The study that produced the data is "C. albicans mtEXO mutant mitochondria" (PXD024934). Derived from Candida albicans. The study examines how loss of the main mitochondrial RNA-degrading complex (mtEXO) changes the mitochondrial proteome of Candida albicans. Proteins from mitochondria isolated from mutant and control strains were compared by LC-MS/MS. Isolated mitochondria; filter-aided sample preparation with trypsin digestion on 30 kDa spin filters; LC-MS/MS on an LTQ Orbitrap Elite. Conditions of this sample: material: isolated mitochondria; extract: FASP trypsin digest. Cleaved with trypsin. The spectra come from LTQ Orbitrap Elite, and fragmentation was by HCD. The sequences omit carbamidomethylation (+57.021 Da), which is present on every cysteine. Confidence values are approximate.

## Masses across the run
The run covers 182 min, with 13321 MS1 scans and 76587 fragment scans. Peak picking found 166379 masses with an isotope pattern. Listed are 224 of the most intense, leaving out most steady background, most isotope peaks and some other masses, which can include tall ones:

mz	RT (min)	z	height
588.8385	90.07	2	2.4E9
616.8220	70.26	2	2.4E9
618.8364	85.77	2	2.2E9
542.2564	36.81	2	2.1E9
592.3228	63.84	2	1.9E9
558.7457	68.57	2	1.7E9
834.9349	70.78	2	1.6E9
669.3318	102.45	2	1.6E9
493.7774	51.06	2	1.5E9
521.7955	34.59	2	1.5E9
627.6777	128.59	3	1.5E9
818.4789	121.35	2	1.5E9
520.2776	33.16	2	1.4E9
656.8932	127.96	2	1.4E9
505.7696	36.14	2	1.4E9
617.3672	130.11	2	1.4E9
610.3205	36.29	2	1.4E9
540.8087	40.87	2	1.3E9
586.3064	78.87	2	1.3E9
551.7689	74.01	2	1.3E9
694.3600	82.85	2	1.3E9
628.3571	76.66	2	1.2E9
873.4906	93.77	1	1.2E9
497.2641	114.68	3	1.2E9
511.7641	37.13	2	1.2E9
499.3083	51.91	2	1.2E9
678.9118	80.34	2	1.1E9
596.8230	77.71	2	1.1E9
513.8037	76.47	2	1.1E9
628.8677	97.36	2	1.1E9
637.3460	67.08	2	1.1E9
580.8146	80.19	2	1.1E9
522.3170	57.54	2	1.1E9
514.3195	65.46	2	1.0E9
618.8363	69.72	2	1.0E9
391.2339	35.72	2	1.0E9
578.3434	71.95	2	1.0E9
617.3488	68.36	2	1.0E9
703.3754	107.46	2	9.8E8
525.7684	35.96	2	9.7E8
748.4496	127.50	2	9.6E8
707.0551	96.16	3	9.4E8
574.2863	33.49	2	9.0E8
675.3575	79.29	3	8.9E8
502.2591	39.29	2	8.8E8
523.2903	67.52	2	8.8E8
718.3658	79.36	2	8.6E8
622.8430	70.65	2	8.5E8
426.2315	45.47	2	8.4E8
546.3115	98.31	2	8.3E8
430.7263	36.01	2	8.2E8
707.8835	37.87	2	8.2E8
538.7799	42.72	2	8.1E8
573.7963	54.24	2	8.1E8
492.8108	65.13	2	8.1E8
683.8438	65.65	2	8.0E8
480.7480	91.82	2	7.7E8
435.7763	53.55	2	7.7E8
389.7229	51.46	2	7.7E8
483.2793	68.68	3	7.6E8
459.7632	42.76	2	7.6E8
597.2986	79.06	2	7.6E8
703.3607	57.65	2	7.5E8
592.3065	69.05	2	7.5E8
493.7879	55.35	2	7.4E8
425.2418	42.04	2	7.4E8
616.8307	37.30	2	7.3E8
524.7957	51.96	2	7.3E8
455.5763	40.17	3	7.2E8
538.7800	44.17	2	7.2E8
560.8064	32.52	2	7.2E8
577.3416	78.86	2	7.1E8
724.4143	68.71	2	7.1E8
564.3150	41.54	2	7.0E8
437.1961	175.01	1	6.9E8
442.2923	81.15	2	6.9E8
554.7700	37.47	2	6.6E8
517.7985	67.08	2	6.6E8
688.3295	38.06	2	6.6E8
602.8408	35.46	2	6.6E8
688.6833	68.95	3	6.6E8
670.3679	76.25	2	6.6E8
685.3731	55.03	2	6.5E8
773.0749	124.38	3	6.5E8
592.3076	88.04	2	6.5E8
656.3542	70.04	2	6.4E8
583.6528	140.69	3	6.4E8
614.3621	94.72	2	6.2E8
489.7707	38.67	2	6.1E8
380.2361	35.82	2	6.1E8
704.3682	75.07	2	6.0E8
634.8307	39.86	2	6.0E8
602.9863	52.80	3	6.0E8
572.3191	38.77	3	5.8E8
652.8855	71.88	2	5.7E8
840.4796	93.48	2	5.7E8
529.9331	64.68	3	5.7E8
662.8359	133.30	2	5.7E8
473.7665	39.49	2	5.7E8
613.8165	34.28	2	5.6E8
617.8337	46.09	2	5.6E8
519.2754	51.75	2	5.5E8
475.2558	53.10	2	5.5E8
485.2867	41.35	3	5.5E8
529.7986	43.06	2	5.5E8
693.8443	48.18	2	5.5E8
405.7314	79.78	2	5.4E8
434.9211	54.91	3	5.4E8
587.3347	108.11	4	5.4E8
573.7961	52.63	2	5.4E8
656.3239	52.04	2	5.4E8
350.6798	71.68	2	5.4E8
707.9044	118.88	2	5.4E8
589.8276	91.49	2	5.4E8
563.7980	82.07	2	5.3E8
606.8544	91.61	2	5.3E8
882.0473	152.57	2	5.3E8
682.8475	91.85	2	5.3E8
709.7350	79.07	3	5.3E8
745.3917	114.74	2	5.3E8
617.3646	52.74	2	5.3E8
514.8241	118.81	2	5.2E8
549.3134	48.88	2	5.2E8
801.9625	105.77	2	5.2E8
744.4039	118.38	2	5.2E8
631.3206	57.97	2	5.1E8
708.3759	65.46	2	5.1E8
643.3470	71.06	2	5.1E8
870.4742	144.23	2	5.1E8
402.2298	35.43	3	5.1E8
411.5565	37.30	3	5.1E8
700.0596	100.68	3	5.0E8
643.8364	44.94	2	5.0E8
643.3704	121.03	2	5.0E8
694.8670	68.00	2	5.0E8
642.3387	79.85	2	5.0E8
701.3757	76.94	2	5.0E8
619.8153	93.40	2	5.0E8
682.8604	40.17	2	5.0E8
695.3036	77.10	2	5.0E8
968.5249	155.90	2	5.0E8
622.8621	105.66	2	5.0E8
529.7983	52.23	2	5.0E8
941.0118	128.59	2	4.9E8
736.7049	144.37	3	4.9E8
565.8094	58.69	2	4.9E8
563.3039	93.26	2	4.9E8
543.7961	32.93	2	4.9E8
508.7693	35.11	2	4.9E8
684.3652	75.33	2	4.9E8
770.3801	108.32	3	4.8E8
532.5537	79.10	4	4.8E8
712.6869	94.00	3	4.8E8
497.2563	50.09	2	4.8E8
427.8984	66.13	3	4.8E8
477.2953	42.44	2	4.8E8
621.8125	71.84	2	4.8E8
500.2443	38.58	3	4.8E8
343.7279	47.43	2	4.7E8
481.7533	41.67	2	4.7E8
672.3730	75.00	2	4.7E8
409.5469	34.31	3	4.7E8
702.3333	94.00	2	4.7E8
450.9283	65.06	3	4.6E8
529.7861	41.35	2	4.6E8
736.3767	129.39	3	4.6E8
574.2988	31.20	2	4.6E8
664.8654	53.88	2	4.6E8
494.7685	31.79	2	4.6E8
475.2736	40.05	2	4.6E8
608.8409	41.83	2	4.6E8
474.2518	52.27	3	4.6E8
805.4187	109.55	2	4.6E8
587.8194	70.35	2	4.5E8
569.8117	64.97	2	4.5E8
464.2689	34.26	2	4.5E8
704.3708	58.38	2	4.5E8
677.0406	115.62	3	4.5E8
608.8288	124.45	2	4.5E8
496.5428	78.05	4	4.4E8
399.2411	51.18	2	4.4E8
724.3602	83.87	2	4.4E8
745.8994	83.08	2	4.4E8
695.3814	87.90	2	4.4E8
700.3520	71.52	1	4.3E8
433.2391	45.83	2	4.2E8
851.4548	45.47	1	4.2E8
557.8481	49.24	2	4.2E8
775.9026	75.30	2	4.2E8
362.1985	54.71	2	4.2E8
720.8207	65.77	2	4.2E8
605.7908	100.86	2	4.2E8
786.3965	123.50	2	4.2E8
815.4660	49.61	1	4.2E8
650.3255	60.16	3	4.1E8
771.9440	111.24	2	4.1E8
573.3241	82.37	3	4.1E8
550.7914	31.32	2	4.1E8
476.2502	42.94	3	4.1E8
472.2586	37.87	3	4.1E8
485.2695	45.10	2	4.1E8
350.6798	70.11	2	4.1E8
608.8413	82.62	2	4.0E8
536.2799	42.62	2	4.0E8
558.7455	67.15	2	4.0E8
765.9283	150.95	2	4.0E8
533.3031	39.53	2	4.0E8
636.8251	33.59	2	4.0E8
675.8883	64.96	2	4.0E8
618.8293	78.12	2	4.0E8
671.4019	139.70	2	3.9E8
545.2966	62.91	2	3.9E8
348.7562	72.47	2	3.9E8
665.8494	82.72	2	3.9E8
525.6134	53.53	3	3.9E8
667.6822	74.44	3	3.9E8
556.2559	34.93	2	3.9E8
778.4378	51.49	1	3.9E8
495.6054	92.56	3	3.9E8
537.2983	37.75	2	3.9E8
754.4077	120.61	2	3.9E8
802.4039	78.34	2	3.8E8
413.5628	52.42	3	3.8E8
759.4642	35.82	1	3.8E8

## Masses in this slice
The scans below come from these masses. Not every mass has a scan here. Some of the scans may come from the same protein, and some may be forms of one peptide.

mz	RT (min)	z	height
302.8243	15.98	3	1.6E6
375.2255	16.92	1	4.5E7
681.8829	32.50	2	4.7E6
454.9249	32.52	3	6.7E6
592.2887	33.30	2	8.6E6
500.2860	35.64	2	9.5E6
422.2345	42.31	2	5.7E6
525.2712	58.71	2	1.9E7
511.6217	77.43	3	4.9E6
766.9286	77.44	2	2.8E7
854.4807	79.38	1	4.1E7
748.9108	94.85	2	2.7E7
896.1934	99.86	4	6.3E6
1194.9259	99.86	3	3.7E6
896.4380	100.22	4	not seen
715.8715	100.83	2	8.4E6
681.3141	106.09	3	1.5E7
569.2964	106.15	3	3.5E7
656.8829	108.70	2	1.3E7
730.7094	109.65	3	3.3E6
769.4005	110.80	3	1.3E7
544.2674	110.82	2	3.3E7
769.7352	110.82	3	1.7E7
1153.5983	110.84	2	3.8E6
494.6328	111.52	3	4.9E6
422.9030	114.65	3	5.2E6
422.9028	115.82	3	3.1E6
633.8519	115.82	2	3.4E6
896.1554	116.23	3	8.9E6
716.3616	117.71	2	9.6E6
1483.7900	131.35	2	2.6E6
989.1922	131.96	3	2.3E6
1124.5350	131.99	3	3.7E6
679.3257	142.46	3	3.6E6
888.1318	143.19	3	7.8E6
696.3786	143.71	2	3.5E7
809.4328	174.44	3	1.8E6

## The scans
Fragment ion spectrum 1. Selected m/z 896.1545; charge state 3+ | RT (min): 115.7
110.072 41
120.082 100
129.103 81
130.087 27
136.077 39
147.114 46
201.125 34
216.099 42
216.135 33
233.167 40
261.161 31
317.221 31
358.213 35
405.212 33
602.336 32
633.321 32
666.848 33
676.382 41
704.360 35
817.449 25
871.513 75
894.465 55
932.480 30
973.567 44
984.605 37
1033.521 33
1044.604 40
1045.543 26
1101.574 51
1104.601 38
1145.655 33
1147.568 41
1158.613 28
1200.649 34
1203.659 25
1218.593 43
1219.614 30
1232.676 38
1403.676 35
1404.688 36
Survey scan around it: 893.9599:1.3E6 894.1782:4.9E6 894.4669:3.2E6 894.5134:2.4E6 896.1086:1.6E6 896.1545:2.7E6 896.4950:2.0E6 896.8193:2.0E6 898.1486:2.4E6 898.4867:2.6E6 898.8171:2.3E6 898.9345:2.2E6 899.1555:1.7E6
Peak identities:
* 120.082 = immonium F
* 129.103 = y(1)-H2O
* 130.087 = y(1)-NH3
* 147.114 = y(1)
* 201.125 = int IS
* 216.099 = int NT
* 216.135 = int SK
* 233.167 = a(2)
* 261.161 = b(2)
* 317.221 = y(3)
* 633.321 = y(6)
* 704.360 = y(7)
* 817.449 = y(8)
* 871.513 = b(8)
* 932.480 = y(9)
* 984.605 = b(9)
* 1033.521 = y(10)
* 1147.568 = y(11)
* 1218.593 = y(12)
* 1403.676 = y(14)
* 1404.688 = y(14) isotope
Peptide: FISKPNAIILSVNAANTDLANSDGLK
Assignment confidence: 0.99

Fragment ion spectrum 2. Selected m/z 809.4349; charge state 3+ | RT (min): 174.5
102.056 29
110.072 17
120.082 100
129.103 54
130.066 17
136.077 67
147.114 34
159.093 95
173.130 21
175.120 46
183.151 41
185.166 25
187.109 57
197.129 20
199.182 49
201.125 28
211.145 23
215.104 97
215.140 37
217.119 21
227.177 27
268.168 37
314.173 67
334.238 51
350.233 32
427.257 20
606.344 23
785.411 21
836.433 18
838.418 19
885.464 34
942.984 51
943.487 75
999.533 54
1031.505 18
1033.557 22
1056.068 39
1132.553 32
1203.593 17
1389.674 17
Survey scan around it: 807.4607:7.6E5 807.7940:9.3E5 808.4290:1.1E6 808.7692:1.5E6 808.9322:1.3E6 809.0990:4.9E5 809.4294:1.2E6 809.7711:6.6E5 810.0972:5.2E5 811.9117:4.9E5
Peak identities: no ion series assigned
Peptide: not identified

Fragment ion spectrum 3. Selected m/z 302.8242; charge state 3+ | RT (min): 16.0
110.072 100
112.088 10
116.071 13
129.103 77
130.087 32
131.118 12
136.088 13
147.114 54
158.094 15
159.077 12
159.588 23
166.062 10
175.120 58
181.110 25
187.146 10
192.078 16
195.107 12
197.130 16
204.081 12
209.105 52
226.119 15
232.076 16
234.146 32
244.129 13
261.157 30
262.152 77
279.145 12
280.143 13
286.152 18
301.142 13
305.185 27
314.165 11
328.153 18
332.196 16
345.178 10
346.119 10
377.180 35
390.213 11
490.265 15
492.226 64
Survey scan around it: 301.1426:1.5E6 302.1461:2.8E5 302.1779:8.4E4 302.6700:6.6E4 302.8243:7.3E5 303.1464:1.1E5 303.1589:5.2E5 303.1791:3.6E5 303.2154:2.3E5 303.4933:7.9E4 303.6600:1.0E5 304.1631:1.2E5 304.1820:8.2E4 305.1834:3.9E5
Peak identities:
* 110.072 = immonium H
* 112.088 = immonium R-NH3
* 158.094 = y(1)-NH3
* 175.120 = y(1)
* 181.110 = a(2)
* 209.105 = b(2)
* 262.152 = y(2)
* 279.145 = y(7)^3
* 280.143 = b(3)
* 314.165 = y(5)^2
* 377.180 = y(3)
* 490.265 = y(4)
Peptide: AHAHIDSR
Assignment confidence: 0.99

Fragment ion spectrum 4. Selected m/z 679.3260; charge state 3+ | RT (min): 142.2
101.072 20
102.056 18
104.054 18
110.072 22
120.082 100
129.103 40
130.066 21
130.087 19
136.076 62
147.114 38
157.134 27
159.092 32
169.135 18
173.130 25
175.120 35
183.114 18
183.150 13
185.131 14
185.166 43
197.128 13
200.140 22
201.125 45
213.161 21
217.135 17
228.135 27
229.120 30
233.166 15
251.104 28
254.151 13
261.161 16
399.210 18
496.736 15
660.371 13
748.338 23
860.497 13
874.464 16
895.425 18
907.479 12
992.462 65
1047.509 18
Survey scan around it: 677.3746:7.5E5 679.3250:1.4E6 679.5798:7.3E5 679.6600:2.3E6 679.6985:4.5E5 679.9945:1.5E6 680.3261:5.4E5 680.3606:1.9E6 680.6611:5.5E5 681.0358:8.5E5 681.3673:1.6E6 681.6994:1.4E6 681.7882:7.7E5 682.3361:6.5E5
Peak identities:
* 110.072 = immonium H
* 120.082 = immonium F
* 159.092 = immonium W
* 175.120 = y(1)
* 201.125 = a(2)
* 229.120 = b(2)
* 399.210 = y(3)
* 496.736 = y(8)^2
* 748.338 = y(6)
* 895.425 = y(15)-H2O^2
* 992.462 = y(8)
Peptide: LDINSDWSLPFSFDSHR
Assignment confidence: 0.90

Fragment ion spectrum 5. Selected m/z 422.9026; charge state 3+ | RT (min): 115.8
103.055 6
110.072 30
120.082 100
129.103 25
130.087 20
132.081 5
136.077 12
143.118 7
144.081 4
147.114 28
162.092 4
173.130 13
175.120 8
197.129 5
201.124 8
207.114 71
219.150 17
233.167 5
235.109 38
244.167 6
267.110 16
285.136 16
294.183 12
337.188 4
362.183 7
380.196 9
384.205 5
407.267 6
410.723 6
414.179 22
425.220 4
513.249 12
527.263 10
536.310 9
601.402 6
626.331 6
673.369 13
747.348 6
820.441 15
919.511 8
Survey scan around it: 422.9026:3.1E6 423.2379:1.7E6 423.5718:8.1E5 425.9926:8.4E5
Peak identities:
* 110.072 = immonium H
* 120.082 = immonium F
* 129.103 = y(1)-H2O
* 130.087 = y(1)-NH3
* 147.114 = y(1)
* 173.130 = a(2)
* 201.124 = b(2)
* 207.114 = int SF-CO
* 235.109 = int SF
* 267.110 = int HE
* 285.136 = int FH
* 294.183 = y(2)
* 337.188 = y(5)^2
* 362.183 = int HEI-H2O
* 380.196 = int HEI
* 384.205 = int VFH
* 407.267 = y(3)
* 410.723 = y(6)^2
* 414.179 = int FHE
* 513.249 = int VFHE
* 527.263 = int FHEI
* 536.310 = y(4)
* 673.369 = y(5)
* 820.441 = y(6)
* 919.511 = y(7)
Peptide: ISFVFHEIFK
Assignment confidence: 0.99

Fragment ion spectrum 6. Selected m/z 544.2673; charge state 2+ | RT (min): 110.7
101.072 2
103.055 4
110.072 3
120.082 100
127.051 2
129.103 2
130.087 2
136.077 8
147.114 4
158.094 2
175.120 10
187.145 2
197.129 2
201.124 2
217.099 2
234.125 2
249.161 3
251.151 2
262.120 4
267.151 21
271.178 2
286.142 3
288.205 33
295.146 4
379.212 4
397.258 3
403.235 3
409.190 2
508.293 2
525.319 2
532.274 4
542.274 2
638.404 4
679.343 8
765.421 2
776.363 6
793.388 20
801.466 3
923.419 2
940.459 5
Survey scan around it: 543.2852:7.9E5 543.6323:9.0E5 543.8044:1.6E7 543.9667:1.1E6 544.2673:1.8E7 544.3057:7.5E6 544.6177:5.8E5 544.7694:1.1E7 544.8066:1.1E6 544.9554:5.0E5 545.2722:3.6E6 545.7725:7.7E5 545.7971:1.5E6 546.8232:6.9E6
Peak identities:
* 120.082 = immonium F
* 158.094 = y(1)-NH3
* 175.120 = y(1)
* 234.125 = int FN-CO
* 262.120 = int FN
* 267.151 = a(2)
* 271.178 = y(2)-NH3
* 288.205 = y(2)
* 295.146 = b(2)
* 403.235 = y(3)
* 409.190 = b(3)
* 532.274 = y(4)
* 679.343 = y(5)
* 776.363 = y(6)-NH3
* 793.388 = y(6)
* 940.459 = y(7)
Peptide: FFNFEDIR
Assignment confidence: 0.99

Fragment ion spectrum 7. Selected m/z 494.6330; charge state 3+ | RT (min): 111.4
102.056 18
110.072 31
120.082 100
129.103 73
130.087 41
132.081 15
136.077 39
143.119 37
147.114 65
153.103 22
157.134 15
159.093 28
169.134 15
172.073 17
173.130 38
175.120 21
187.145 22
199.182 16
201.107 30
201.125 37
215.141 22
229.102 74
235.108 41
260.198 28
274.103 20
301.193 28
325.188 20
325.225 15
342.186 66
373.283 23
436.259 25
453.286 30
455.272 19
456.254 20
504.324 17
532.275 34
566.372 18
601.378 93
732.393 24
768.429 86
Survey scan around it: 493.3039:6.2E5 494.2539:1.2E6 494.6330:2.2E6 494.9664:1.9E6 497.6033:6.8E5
Peak identities:
* 129.103 = y(1)-H2O
* 130.087 = y(1)-NH3
* 147.114 = y(1)
* 187.145 = y(3)^2
* 260.198 = y(2)
* 301.193 = y(5)^2
* 325.188 = int PVQ
* 325.225 = b(3)
* 342.186 = int IPM
* 373.283 = y(3)
* 436.259 = b(4)-NH3
* 453.286 = b(4)
* 455.272 = int IPML
* 504.324 = y(4)
* 566.372 = b(5)
* 601.378 = y(5)
* 768.429 = b(7)
Peptide: KPVQLSDIPMLLK
Assignment confidence: 0.99

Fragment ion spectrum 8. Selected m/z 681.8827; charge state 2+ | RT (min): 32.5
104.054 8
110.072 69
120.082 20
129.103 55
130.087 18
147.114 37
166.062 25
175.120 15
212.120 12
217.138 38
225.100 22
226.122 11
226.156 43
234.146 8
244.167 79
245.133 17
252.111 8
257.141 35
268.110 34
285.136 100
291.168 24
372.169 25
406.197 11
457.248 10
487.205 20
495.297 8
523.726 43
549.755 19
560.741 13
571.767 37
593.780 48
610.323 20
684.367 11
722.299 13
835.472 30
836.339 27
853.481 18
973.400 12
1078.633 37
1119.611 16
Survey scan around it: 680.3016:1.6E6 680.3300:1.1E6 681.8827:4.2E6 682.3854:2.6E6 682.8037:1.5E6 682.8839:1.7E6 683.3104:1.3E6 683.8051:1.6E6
Peak identities:
* 110.072 = immonium H
* 120.082 = immonium F
* 129.103 = y(1)-H2O
* 130.087 = y(1)-NH3
* 147.114 = y(1)
* 226.122 = int PQ
* 226.156 = y(2)-H2O
* 244.167 = y(2)
* 257.141 = a(2)
* 285.136 = b(2)
* 495.297 = int PQVAV
* 610.323 = int PQVAVD
* 835.472 = y(8)-H2O
* 853.481 = y(8)
* 1078.633 = y(10)
* 1119.611 = b(10)
Peptide: FHPKPQVAVDPK
Assignment confidence: 0.90
Probably mixed in: MLFHNSNDDGSK, charge 2, m/z 682.80; its peaks: y(2) 234.146, b(2) 245.133, y(3) 291.168, y(4) 406.197, y(7) 722.299, y(8) 836.339, y(9) 973.400

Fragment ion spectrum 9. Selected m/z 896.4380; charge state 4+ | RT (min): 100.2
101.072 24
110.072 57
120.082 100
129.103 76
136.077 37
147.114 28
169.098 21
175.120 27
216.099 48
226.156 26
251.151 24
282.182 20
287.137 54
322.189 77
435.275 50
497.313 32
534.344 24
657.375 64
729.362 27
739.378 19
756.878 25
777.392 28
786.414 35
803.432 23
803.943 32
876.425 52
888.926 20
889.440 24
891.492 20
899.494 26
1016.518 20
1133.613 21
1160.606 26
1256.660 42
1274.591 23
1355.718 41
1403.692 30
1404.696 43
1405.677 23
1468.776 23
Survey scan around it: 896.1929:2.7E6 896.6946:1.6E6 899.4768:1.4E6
Peak identities:
* 101.072 = immonium Q
* 120.082 = immonium F
* 129.103 = y(1)-H2O
* 147.114 = y(1)
* 497.313 = b(5)
* 729.362 = y(7)
* 786.414 = b(16)-H2O^2
* 876.425 = y(8)
* 1274.591 = y(25)^2
Peptide: TGKPLPPSQQPAQATSPKPEDGSSN[Deamidated]GFFGGFFSSK picked at isotope +1
Assignment confidence: 0.50
Close rivals: TGKPLPPSQQPAQ[Deamidated]ATSPKPEDGSSNGFFGGFFSSK picked at isotope +1 0.05

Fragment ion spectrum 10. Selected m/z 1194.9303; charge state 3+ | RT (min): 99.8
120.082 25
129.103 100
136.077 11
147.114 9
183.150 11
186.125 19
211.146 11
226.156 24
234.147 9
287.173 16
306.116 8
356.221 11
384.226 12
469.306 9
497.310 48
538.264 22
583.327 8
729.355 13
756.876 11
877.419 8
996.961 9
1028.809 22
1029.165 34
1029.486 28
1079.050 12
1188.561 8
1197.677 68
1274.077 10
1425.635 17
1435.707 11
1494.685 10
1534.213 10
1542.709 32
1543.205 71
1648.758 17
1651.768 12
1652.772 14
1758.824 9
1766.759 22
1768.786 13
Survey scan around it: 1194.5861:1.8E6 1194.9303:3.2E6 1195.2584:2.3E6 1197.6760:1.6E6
Peak identities:
* 120.082 = immonium F
* 129.103 = y(1)-H2O
* 147.114 = y(1)
* 234.147 = y(2)
* 287.173 = b(3)
* 384.226 = b(4)
* 497.310 = b(5)
* 729.355 = y(7)
* 1079.050 = b(21)^2
* 1188.561 = precursor-H2O^3
* 1274.077 = y(25)^2
* 1425.635 = y(14)
* 1494.685 = y(29)^2
* 1534.213 = y(30)-H2O^2
* 1543.205 = y(30)^2
* 1766.759 = y(17)
Peptide: TGKPLPPSQ[Deamidated]QPAQATSPKPEDGSSNGFFGGFFSSK picked at isotope +1
Assignment confidence: 0.35
Close rivals: TGKPLPPSQQ[Deamidated]PAQATSPKPEDGSSNGFFGGFFSSK picked at isotope +1 0.30; TGKPLPPSQQPAQATSPKPEDGSSNGFFGGFFSSK picked at isotope +2 0.15; TGKPLPPSQQPAQ[Deamidated]ATSPKPEDGSSNGFFGGFFSSK picked at isotope +1 0.10

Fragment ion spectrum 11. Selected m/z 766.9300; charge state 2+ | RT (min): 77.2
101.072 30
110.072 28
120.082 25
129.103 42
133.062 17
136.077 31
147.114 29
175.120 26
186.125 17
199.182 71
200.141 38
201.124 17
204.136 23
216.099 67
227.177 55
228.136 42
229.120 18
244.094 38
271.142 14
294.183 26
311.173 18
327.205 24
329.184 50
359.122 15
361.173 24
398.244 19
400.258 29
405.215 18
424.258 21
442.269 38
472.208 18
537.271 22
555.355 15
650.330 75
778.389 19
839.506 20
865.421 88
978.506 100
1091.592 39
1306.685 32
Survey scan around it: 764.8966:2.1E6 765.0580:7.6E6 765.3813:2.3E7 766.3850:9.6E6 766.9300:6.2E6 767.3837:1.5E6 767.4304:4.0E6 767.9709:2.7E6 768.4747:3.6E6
Peak identities:
* 101.072 = immonium Q
* 136.077 = immonium Y
* 175.120 = y(1)
* 199.182 = a(2)
* 201.124 = int LS
* 216.099 = int SQ
* 227.177 = b(2)
* 311.173 = int LSQ-H2O
* 329.184 = int LSQ
* 424.258 = b(4)-H2O
* 442.269 = b(4)
* 555.355 = b(5)
* 650.330 = y(5)
* 778.389 = y(6)
* 865.421 = y(7)
* 978.506 = y(8)
* 1091.592 = y(9)
* 1306.685 = y(11)
Peptide: ILSQIISQPQYSR
Assignment confidence: 0.99

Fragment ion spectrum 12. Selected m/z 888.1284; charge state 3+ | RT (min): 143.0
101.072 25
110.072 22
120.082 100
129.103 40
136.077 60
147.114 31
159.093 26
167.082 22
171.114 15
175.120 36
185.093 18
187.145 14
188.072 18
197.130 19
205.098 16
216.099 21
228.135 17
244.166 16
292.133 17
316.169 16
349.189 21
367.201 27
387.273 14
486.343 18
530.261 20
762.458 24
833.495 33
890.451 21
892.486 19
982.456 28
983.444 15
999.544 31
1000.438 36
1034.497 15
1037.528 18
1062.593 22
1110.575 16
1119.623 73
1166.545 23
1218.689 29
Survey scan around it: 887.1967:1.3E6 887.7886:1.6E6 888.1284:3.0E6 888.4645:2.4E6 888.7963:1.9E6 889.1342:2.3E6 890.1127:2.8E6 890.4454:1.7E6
Peak identities:
* 101.072 = immonium Q
* 110.072 = immonium H
* 120.082 = immonium F
* 167.082 = int PS-H2O
* 175.120 = y(1)
* 185.093 = int PS
* 187.145 = a(2)
* 197.130 = b(2)-H2O
* 216.099 = int NT
* 387.273 = y(3)
* 486.343 = y(4)
* 762.458 = y(6)
* 833.495 = y(7)
* 982.456 = b(10)-H2O
* 983.444 = b(10)-NH3
* 1062.593 = y(9)
* 1119.623 = y(10)
* 1166.545 = b(12)-H2O
* 1218.689 = y(11)
Peptide: TIMHNTSGSAPSLFVGTQAFEVLVR
Assignment confidence: 0.90

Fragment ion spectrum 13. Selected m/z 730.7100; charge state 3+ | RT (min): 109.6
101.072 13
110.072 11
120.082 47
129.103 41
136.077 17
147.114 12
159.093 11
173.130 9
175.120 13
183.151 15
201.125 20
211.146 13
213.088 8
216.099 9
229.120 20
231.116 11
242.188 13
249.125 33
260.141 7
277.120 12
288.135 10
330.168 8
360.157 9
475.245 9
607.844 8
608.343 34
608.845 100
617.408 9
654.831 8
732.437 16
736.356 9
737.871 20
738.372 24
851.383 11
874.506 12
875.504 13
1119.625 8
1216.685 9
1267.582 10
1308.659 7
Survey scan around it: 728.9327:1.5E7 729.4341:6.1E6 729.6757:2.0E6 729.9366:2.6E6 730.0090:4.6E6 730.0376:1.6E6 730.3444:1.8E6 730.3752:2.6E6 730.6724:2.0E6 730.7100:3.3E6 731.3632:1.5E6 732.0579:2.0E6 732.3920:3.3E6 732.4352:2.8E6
Peak identities: no ion series assigned
Peptide: no confident match

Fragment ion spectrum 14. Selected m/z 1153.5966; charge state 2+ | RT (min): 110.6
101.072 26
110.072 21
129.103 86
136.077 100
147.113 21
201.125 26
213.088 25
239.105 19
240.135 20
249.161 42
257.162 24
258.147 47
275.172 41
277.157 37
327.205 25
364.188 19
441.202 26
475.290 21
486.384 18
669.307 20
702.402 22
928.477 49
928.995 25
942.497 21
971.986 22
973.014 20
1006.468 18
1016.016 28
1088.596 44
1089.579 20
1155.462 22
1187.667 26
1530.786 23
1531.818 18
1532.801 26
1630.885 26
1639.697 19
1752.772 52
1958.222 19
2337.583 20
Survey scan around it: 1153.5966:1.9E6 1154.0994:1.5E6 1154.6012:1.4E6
Peak identities:
* 101.072 = immonium Q
* 129.103 = y(1)-H2O
* 136.077 = immonium Y
* 147.113 = y(1)
* 201.125 = int TV
* 213.088 = int PD
* 249.161 = a(2)
* 257.162 = y(2)-H2O
* 258.147 = y(2)-NH3
* 275.172 = y(2)
* 277.157 = b(2)
* 364.188 = b(3)
* 441.202 = int PDLD
* 475.290 = y(4)
* 669.307 = int PDLDDL
* 928.477 = y(16)^2
* 942.497 = y(8)-H2O
* 1088.596 = y(9)
* 1187.667 = y(10)
Peptide: LYSSPDLDDLVKENELTVQK
Assignment confidence: 0.90

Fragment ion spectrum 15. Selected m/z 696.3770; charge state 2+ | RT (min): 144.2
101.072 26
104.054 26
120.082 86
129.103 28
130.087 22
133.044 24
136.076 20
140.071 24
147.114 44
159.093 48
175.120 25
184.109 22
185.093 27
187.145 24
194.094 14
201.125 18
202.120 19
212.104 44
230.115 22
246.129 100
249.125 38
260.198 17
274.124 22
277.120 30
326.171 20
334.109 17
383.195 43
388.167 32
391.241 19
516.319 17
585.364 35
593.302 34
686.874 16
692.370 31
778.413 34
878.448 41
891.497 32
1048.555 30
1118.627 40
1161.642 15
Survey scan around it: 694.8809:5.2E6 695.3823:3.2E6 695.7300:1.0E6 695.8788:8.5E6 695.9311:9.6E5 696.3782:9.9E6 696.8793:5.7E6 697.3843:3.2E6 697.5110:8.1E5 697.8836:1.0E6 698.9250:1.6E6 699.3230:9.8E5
Peak identities:
* 101.072 = a(1)
* 104.054 = immonium M
* 129.103 = y(1)-H2O
* 130.087 = y(1)-NH3
* 147.114 = y(1)
* 159.093 = immonium W
* 202.120 = a(2)
* 212.104 = b(2)-H2O
* 230.115 = b(2)
* 260.198 = y(2)
* 326.171 = b(3)-NH3
* 334.109 = int SDM
* 383.195 = b(4)-NH3
* 391.241 = y(3)
* 593.302 = y(5)
* 686.874 = precursor-H2O^2
* 692.370 = y(6)
* 878.448 = y(7)
* 1048.555 = y(9)
* 1161.642 = y(10)
Peptide: QTIGLWVSDMLK picked at isotope +1
Assignment confidence: 0.90
Probably mixed in: CINLIFDELVR, charge 2, m/z 696.37; its peaks: y(1) 175.120, b(2) 274.124, b(3) 388.167, y(4) 516.319, y(6) 778.413, y(7) 891.497, y(9) 1118.627

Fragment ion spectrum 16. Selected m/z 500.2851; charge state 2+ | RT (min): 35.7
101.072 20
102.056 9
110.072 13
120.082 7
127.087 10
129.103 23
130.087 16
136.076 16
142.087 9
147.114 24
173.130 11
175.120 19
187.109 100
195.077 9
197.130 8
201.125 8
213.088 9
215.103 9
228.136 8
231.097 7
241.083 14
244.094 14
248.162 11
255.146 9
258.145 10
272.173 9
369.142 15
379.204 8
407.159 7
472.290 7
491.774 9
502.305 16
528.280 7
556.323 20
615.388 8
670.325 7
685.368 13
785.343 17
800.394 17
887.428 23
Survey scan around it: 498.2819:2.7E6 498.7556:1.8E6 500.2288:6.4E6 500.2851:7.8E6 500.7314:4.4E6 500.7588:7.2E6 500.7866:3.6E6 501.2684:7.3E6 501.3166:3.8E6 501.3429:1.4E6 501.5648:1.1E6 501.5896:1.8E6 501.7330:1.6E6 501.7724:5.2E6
Peak identities:
* 102.056 = immonium E
* 175.120 = y(1)
* 228.136 = y(4)-NH3^2
* 472.290 = y(4)
* 491.774 = precursor-NH3^2
* 528.280 = b(4)
Peptide: RLEEPSIR
Assignment confidence: 0.90

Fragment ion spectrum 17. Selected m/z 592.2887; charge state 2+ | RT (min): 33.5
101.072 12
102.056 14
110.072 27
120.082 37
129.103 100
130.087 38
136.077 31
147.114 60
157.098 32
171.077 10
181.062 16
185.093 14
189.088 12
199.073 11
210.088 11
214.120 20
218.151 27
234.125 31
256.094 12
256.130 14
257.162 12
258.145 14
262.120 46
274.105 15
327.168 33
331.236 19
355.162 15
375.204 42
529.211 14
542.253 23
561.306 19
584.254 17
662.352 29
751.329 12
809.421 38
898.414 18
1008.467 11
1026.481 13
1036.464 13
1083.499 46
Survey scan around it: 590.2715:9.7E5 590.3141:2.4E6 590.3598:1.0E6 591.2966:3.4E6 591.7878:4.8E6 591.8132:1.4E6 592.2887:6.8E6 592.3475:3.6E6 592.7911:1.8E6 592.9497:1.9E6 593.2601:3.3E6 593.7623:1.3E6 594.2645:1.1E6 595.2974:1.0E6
Peak identities: no ion series assigned
Peptide: no confident match

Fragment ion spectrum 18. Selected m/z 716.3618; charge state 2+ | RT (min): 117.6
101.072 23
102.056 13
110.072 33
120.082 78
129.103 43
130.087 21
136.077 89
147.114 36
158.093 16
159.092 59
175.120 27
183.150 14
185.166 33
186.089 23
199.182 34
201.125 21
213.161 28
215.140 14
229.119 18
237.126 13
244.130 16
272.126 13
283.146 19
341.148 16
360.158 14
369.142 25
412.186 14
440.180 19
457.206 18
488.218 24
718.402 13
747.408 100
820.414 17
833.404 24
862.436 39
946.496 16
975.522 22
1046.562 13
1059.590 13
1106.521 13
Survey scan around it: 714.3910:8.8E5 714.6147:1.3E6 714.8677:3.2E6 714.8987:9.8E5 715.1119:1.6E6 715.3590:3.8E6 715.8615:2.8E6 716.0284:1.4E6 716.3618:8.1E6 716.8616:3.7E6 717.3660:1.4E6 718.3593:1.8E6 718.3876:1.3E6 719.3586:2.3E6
Peak identities:
* 101.072 = immonium Q
* 120.082 = immonium F
* 129.103 = y(1)-H2O
* 130.087 = y(1)-NH3
* 147.114 = y(1)
* 244.130 = a(3)
* 272.126 = b(3)
* 360.158 = int DPF
* 369.142 = b(4)-NH3
* 440.180 = b(5)-NH3
* 457.206 = b(5)
* 488.218 = int PFDQ
* 747.408 = y(6)
* 862.436 = y(7)
* 975.522 = y(8)
* 1046.562 = y(9)
Peptide: N[Deamidated]GVNAIDPFDQIK
Assignment confidence: 0.95

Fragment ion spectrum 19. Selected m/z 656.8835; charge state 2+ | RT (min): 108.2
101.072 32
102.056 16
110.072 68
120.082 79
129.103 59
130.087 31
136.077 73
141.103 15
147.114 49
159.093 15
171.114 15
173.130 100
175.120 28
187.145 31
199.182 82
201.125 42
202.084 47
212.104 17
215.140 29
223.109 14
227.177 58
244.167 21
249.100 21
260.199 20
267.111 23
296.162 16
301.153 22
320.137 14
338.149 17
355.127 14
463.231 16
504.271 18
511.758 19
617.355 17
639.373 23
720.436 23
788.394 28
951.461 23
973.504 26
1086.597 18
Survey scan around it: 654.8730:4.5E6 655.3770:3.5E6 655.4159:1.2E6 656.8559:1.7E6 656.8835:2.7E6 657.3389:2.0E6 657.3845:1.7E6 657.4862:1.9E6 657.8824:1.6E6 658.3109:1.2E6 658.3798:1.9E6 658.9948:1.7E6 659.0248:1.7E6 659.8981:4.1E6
Peak identities:
* 129.103 = y(1)-H2O
* 130.087 = y(1)-NH3
* 136.077 = immonium Y
* 147.114 = y(1)
* 199.182 = a(2)
* 227.177 = b(2)
* 973.504 = y(8)
* 1086.597 = y(9)
Peptide: LLISSYYNIVK
Assignment confidence: 0.90

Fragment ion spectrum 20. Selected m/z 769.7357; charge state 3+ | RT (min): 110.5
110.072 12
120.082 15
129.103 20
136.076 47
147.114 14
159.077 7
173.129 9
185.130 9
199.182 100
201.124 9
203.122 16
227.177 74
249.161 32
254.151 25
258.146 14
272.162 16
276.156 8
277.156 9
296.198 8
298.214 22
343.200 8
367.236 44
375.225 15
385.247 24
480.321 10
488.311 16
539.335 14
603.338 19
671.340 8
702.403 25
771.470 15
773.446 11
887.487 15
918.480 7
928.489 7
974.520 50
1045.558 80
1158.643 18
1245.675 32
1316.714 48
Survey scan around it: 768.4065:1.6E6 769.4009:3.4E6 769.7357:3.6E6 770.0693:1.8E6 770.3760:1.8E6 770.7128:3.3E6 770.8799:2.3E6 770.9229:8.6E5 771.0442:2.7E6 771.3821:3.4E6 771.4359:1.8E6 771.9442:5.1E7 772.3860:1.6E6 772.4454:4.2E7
Peak identities:
* 129.103 = y(1)-H2O
* 136.076 = immonium Y
* 147.114 = y(1)
* 249.161 = a(2)
* 258.146 = y(2)-NH3
* 277.156 = b(2)
* 928.489 = y(16)^2
Peptide: LYSSPDLDDLVKENELTVQK picked at isotope +1
Assignment confidence: 0.55

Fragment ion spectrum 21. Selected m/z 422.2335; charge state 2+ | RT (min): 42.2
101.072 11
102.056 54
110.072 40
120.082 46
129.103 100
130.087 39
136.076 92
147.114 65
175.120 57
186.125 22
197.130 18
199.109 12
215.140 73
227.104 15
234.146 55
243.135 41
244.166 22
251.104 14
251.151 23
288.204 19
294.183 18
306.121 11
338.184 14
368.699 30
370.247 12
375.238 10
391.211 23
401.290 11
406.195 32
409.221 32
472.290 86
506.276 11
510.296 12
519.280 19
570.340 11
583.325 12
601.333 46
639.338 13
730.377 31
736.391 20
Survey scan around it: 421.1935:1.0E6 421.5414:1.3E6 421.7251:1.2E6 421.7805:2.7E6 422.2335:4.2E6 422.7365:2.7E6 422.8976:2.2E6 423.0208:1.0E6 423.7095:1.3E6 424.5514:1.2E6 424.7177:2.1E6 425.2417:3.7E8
Peak identities:
* 102.056 = immonium E
* 175.120 = y(1)
* 215.140 = a(2)
* 243.135 = b(2)
* 288.204 = y(2)
* 375.238 = y(3)
* 472.290 = y(4)
* 583.325 = y(5)-H2O
* 601.333 = y(5)
* 730.377 = y(6)
Peptide: LEEPSIR
Assignment confidence: 0.98

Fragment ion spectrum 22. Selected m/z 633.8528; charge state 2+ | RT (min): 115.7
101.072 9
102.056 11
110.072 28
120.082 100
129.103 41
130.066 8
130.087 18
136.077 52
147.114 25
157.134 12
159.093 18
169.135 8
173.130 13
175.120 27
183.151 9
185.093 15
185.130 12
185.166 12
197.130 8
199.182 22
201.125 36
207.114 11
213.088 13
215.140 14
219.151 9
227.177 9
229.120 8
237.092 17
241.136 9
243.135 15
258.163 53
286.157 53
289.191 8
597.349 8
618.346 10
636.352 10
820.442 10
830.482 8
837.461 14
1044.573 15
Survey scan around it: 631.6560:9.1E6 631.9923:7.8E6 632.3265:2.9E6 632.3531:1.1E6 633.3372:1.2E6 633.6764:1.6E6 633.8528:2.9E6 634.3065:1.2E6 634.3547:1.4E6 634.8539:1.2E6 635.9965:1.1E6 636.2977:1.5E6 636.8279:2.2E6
Same neutral mass as scan 5, at another charge and at about the same time. The peaks in common include that scan's b(2), y(1) and y(6).
Peak identities:
* 102.056 = immonium E
* 110.072 = immonium H
* 120.082 = immonium F
* 129.103 = y(1)-H2O
* 130.087 = y(1)-NH3
* 147.114 = y(1)
* 173.130 = a(2)
* 201.125 = b(2)
* 820.442 = y(6)
Peptide: ISFVFHEIFK
Assignment confidence: 0.90

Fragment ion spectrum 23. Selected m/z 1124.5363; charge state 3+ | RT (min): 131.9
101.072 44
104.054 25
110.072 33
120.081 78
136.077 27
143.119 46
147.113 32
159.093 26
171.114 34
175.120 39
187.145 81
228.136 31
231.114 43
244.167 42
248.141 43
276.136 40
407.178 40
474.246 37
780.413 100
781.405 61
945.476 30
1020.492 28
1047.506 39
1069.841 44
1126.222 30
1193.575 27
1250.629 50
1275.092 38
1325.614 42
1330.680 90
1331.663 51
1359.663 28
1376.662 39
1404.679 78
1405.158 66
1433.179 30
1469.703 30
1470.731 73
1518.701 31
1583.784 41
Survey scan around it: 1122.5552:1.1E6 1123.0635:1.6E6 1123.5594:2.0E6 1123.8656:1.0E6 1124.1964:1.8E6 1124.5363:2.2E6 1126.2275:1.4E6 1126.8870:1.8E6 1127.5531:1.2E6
Peak identities:
* 101.072 = a(1)
* 104.054 = immonium M
* 110.072 = immonium H
* 120.081 = immonium F
* 147.113 = y(1)
* 159.093 = immonium W
* 244.167 = y(2)
* 248.141 = a(2)
* 276.136 = b(2)
* 407.178 = b(3)
* 1047.506 = y(10)
* 1250.629 = b(11)
* 1330.680 = y(13)
Peptide: QFMTPAPNIHLWNDMNEPSVFNGPETSAPK picked at isotope +2
Assignment confidence: 0.55

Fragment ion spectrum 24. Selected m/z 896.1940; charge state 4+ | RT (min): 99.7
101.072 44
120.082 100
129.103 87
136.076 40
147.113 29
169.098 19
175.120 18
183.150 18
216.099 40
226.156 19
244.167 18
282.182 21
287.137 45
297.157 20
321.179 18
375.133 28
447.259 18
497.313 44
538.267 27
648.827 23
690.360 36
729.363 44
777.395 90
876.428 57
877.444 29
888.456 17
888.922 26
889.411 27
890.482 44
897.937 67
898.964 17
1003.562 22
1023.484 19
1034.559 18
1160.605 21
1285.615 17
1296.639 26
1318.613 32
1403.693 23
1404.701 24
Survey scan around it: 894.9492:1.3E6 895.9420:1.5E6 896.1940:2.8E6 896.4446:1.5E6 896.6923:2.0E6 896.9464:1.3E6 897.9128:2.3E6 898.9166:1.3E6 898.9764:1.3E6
Peak identities:
* 101.072 = immonium Q
* 120.082 = immonium F
* 129.103 = y(1)-H2O
* 147.113 = y(1)
* 297.157 = int QPA
* 321.179 = y(3)
* 497.313 = b(5)
* 538.267 = int PPSQQ
* 729.363 = y(7)
* 876.428 = y(8)
* 1023.484 = y(9)
* 1034.559 = b(10)
Peptide: TGKPLPPSQQPAQATSPKPEDGSSNGFFGGFFSSK picked at isotope +1
Assignment confidence: 0.55
Close rivals: TGKPLPPSQQPAQATSPKPEDGSSN[Deamidated]GFFGGFFSSK 0.05

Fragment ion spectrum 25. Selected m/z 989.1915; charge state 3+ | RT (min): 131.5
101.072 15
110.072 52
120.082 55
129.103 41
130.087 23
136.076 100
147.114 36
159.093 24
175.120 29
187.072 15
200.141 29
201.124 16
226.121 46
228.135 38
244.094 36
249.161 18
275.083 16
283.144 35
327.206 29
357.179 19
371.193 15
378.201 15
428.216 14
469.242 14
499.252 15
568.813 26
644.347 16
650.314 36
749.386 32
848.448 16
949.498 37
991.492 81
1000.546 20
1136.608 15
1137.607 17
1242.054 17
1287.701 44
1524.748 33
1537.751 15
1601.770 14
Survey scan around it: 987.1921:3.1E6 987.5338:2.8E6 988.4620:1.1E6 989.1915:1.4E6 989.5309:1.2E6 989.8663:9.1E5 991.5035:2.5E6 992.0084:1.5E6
Peak identities:
* 101.072 = immonium Q
* 129.103 = y(1)-H2O
* 130.087 = y(1)-NH3
* 147.114 = y(1)
* 228.135 = int LGG
* 357.179 = b(3)
* 371.193 = int DALA
* 378.201 = y(4)
* 428.216 = b(4)
* 469.242 = int PLGGGS
* 644.347 = y(13)^2
* 650.314 = y(7)
* 749.386 = y(8)
* 848.448 = y(9)
* 949.498 = y(10)
* 1287.701 = y(13)
Peptide: LQDALAPLGGGSSSPVDLPQITVVGSQSSGK
Assignment confidence: 0.90

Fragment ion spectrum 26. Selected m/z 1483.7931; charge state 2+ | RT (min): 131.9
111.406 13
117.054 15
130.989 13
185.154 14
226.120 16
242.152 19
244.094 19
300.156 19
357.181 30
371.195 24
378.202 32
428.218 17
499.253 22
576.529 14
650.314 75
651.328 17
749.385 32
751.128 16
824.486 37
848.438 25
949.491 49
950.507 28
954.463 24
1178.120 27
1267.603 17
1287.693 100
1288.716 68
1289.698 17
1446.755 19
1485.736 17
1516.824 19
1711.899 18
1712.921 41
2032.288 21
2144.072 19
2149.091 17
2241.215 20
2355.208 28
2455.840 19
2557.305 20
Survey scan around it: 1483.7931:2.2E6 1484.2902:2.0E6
Peak identities:
* 242.152 = b(2)
* 300.156 = int DAL
* 357.181 = b(3)
* 371.195 = int DALA
* 378.202 = y(4)
* 428.218 = b(4)
* 650.314 = y(7)
* 749.385 = y(8)
* 848.438 = y(9)
* 949.491 = y(10)
* 1287.693 = y(13)
* 1711.899 = y(17)
* 2144.072 = y(23)
Peptide: LQDALAPLGGGSSSPVDLPQITVVGSQSSGK picked at isotope +1
Assignment confidence: 0.85

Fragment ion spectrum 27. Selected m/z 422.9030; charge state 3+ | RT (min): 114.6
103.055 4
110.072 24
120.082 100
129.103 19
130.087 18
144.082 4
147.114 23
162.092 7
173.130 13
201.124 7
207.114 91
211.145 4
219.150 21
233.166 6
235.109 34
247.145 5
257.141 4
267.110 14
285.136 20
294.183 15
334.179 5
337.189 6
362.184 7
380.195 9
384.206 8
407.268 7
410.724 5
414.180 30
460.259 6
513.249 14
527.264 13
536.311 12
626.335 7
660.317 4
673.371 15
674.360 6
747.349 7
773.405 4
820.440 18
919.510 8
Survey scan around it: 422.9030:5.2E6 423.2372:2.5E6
The same precursor as scan 5. Recurring here: scan 5's y(2), y(3), y(4), y(5), y(5)^2, y(6), y(6)^2 and y(7).
Peak identities:
* 110.072 = immonium H
* 120.082 = immonium F
* 129.103 = y(1)-H2O
* 130.087 = y(1)-NH3
* 147.114 = y(1)
* 173.130 = a(2)
* 201.124 = b(2)
* 207.114 = int SF-CO
* 219.150 = int FV-CO
* 235.109 = int SF
* 247.145 = int FV
* 257.141 = int FH-CO
* 267.110 = int HE
* 285.136 = int FH
* 294.183 = y(2)
* 334.179 = int SFV
* 337.189 = y(5)^2
* 362.184 = int HEI-H2O
* 380.195 = int HEI
* 384.206 = int VFH
* 407.268 = y(3)
* 410.724 = y(6)^2
* 414.180 = int FHE
* 460.259 = y(7)^2
* 513.249 = int VFHE
* 527.264 = int FHEI
* 536.311 = y(4)
* 673.371 = y(5)
* 820.440 = y(6)
* 919.510 = y(7)
Peptide: ISFVFHEIFK
Assignment confidence: 0.99

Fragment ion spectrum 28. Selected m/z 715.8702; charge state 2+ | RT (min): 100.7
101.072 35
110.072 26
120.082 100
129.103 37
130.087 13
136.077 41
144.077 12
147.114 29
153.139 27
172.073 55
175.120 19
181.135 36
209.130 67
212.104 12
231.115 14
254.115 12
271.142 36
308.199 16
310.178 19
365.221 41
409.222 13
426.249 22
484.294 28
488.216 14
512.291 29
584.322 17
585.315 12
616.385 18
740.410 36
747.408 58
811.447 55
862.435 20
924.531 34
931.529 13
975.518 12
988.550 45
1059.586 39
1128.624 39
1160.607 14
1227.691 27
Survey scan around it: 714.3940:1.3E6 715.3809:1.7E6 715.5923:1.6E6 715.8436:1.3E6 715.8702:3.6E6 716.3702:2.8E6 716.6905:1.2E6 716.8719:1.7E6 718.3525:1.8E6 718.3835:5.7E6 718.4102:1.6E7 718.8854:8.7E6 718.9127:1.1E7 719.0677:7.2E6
Against scan 18, the neutral mass is about 0.98 Da lighter. The peaks in common include scan 18's y(1), y(6), y(7) and y(8). Moved by the same mass: that scan's b(3) to 271.142.
Peak identities:
* 101.072 = immonium Q
* 120.082 = immonium F
* 129.103 = y(1)-H2O
* 130.087 = y(1)-NH3
* 144.077 = a(2)
* 147.114 = y(1)
* 172.073 = b(2)
* 254.115 = b(3)-NH3
* 271.142 = b(3)
* 488.216 = int PFDQ
* 747.408 = y(6)
* 862.435 = y(7)
* 975.518 = y(8)
* 1160.607 = y(10)
Peptide: NGVNAIDPFDQIK
Assignment confidence: 0.99

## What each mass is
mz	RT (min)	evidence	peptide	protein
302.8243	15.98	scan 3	AHAHIDSR	ROT2
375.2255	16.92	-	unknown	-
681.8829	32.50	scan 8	FHPKPQVAVDPK	VPS1
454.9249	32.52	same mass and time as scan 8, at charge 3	FHPKPQVAVDPK	VPS1
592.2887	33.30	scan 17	unknown	-
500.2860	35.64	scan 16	RLEEPSIR	VPS1
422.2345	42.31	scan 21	LEEPSIR	VPS1
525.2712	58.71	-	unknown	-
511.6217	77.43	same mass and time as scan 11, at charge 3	ILSQIISQPQYSR	VPS1
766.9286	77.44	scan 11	ILSQIISQPQYSR	VPS1
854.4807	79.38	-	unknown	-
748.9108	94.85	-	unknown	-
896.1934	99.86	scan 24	TGKPLPPSQQPAQATSPKPEDGSSNGFFGGFFSSK picked at isotope +1 (uncertain)	VPS1, if the peptide is right
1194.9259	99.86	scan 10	TGKPLPPSQ[Deamidated]QPAQATSPKPEDGSSNGFFGGFFSSK picked at isotope +1 (uncertain)	VPS1
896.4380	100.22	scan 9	TGKPLPPSQQPAQATSPKPEDGSSN[Deamidated]GFFGGFFSSK picked at isotope +1 (uncertain)	VPS1, if the peptide is right
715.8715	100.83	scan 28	NGVNAIDPFDQIK	VPS1
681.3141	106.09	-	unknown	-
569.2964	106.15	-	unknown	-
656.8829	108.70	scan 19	LLISSYYNIVK	VPS1
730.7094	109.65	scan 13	unknown	-
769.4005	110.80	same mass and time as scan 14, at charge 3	LYSSPDLDDLVKENELTVQK	VPS1
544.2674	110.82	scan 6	FFNFEDIR	VPS1
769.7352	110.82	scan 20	LYSSPDLDDLVKENELTVQK picked at isotope +1 (uncertain)	VPS1, if the peptide is right
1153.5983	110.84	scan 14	LYSSPDLDDLVKENELTVQK	VPS1
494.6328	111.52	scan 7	KPVQLSDIPMLLK	ROT2
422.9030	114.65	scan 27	ISFVFHEIFK	VPS1
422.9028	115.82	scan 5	ISFVFHEIFK	VPS1
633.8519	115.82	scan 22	ISFVFHEIFK	VPS1
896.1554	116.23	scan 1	FISKPNAIILSVNAANTDLANSDGLK	VPS1
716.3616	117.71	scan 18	N[Deamidated]GVNAIDPFDQIK	VPS1
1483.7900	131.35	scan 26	LQDALAPLGGGSSSPVDLPQITVVGSQSSGK picked at isotope +1	VPS1
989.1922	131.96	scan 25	LQDALAPLGGGSSSPVDLPQITVVGSQSSGK	VPS1
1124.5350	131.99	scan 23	QFMTPAPNIHLWNDMNEPSVFNGPETSAPK picked at isotope +2 (uncertain)	ROT2, if the peptide is right
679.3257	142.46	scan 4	LDINSDWSLPFSFDSHR	ROT2
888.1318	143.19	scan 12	TIMHNTSGSAPSLFVGTQAFEVLVR	VPS1
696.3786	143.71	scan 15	QTIGLWVSDMLK picked at isotope +1	STE24
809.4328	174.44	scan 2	unknown	-

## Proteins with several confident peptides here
- Scans 1, 5, 6, 8, 10, 11, 12, 14, 16, 18, 19, 21, 22, 25, 26, 27 and 28: 13 peptides of Vacuolar protein sorting-associated protein 1 (VPS1, A0A1D8PN45). These scans cover residues 12-42, 117-124, 189-214, 385-407, 413-437, 442-449, 461-473, 532-578, 612-622 and 653-672 of its 693 residues. Scans 9, 20 and 24 may belong here too.
- Scans 3, 4 and 7: 3 peptides of Glucosidase II subunit alpha (ROT2, Q5A4X3). These scans cover residues 624-631, 742-754 and 848-864 of its 871 residues. Scan 23 may belong here too.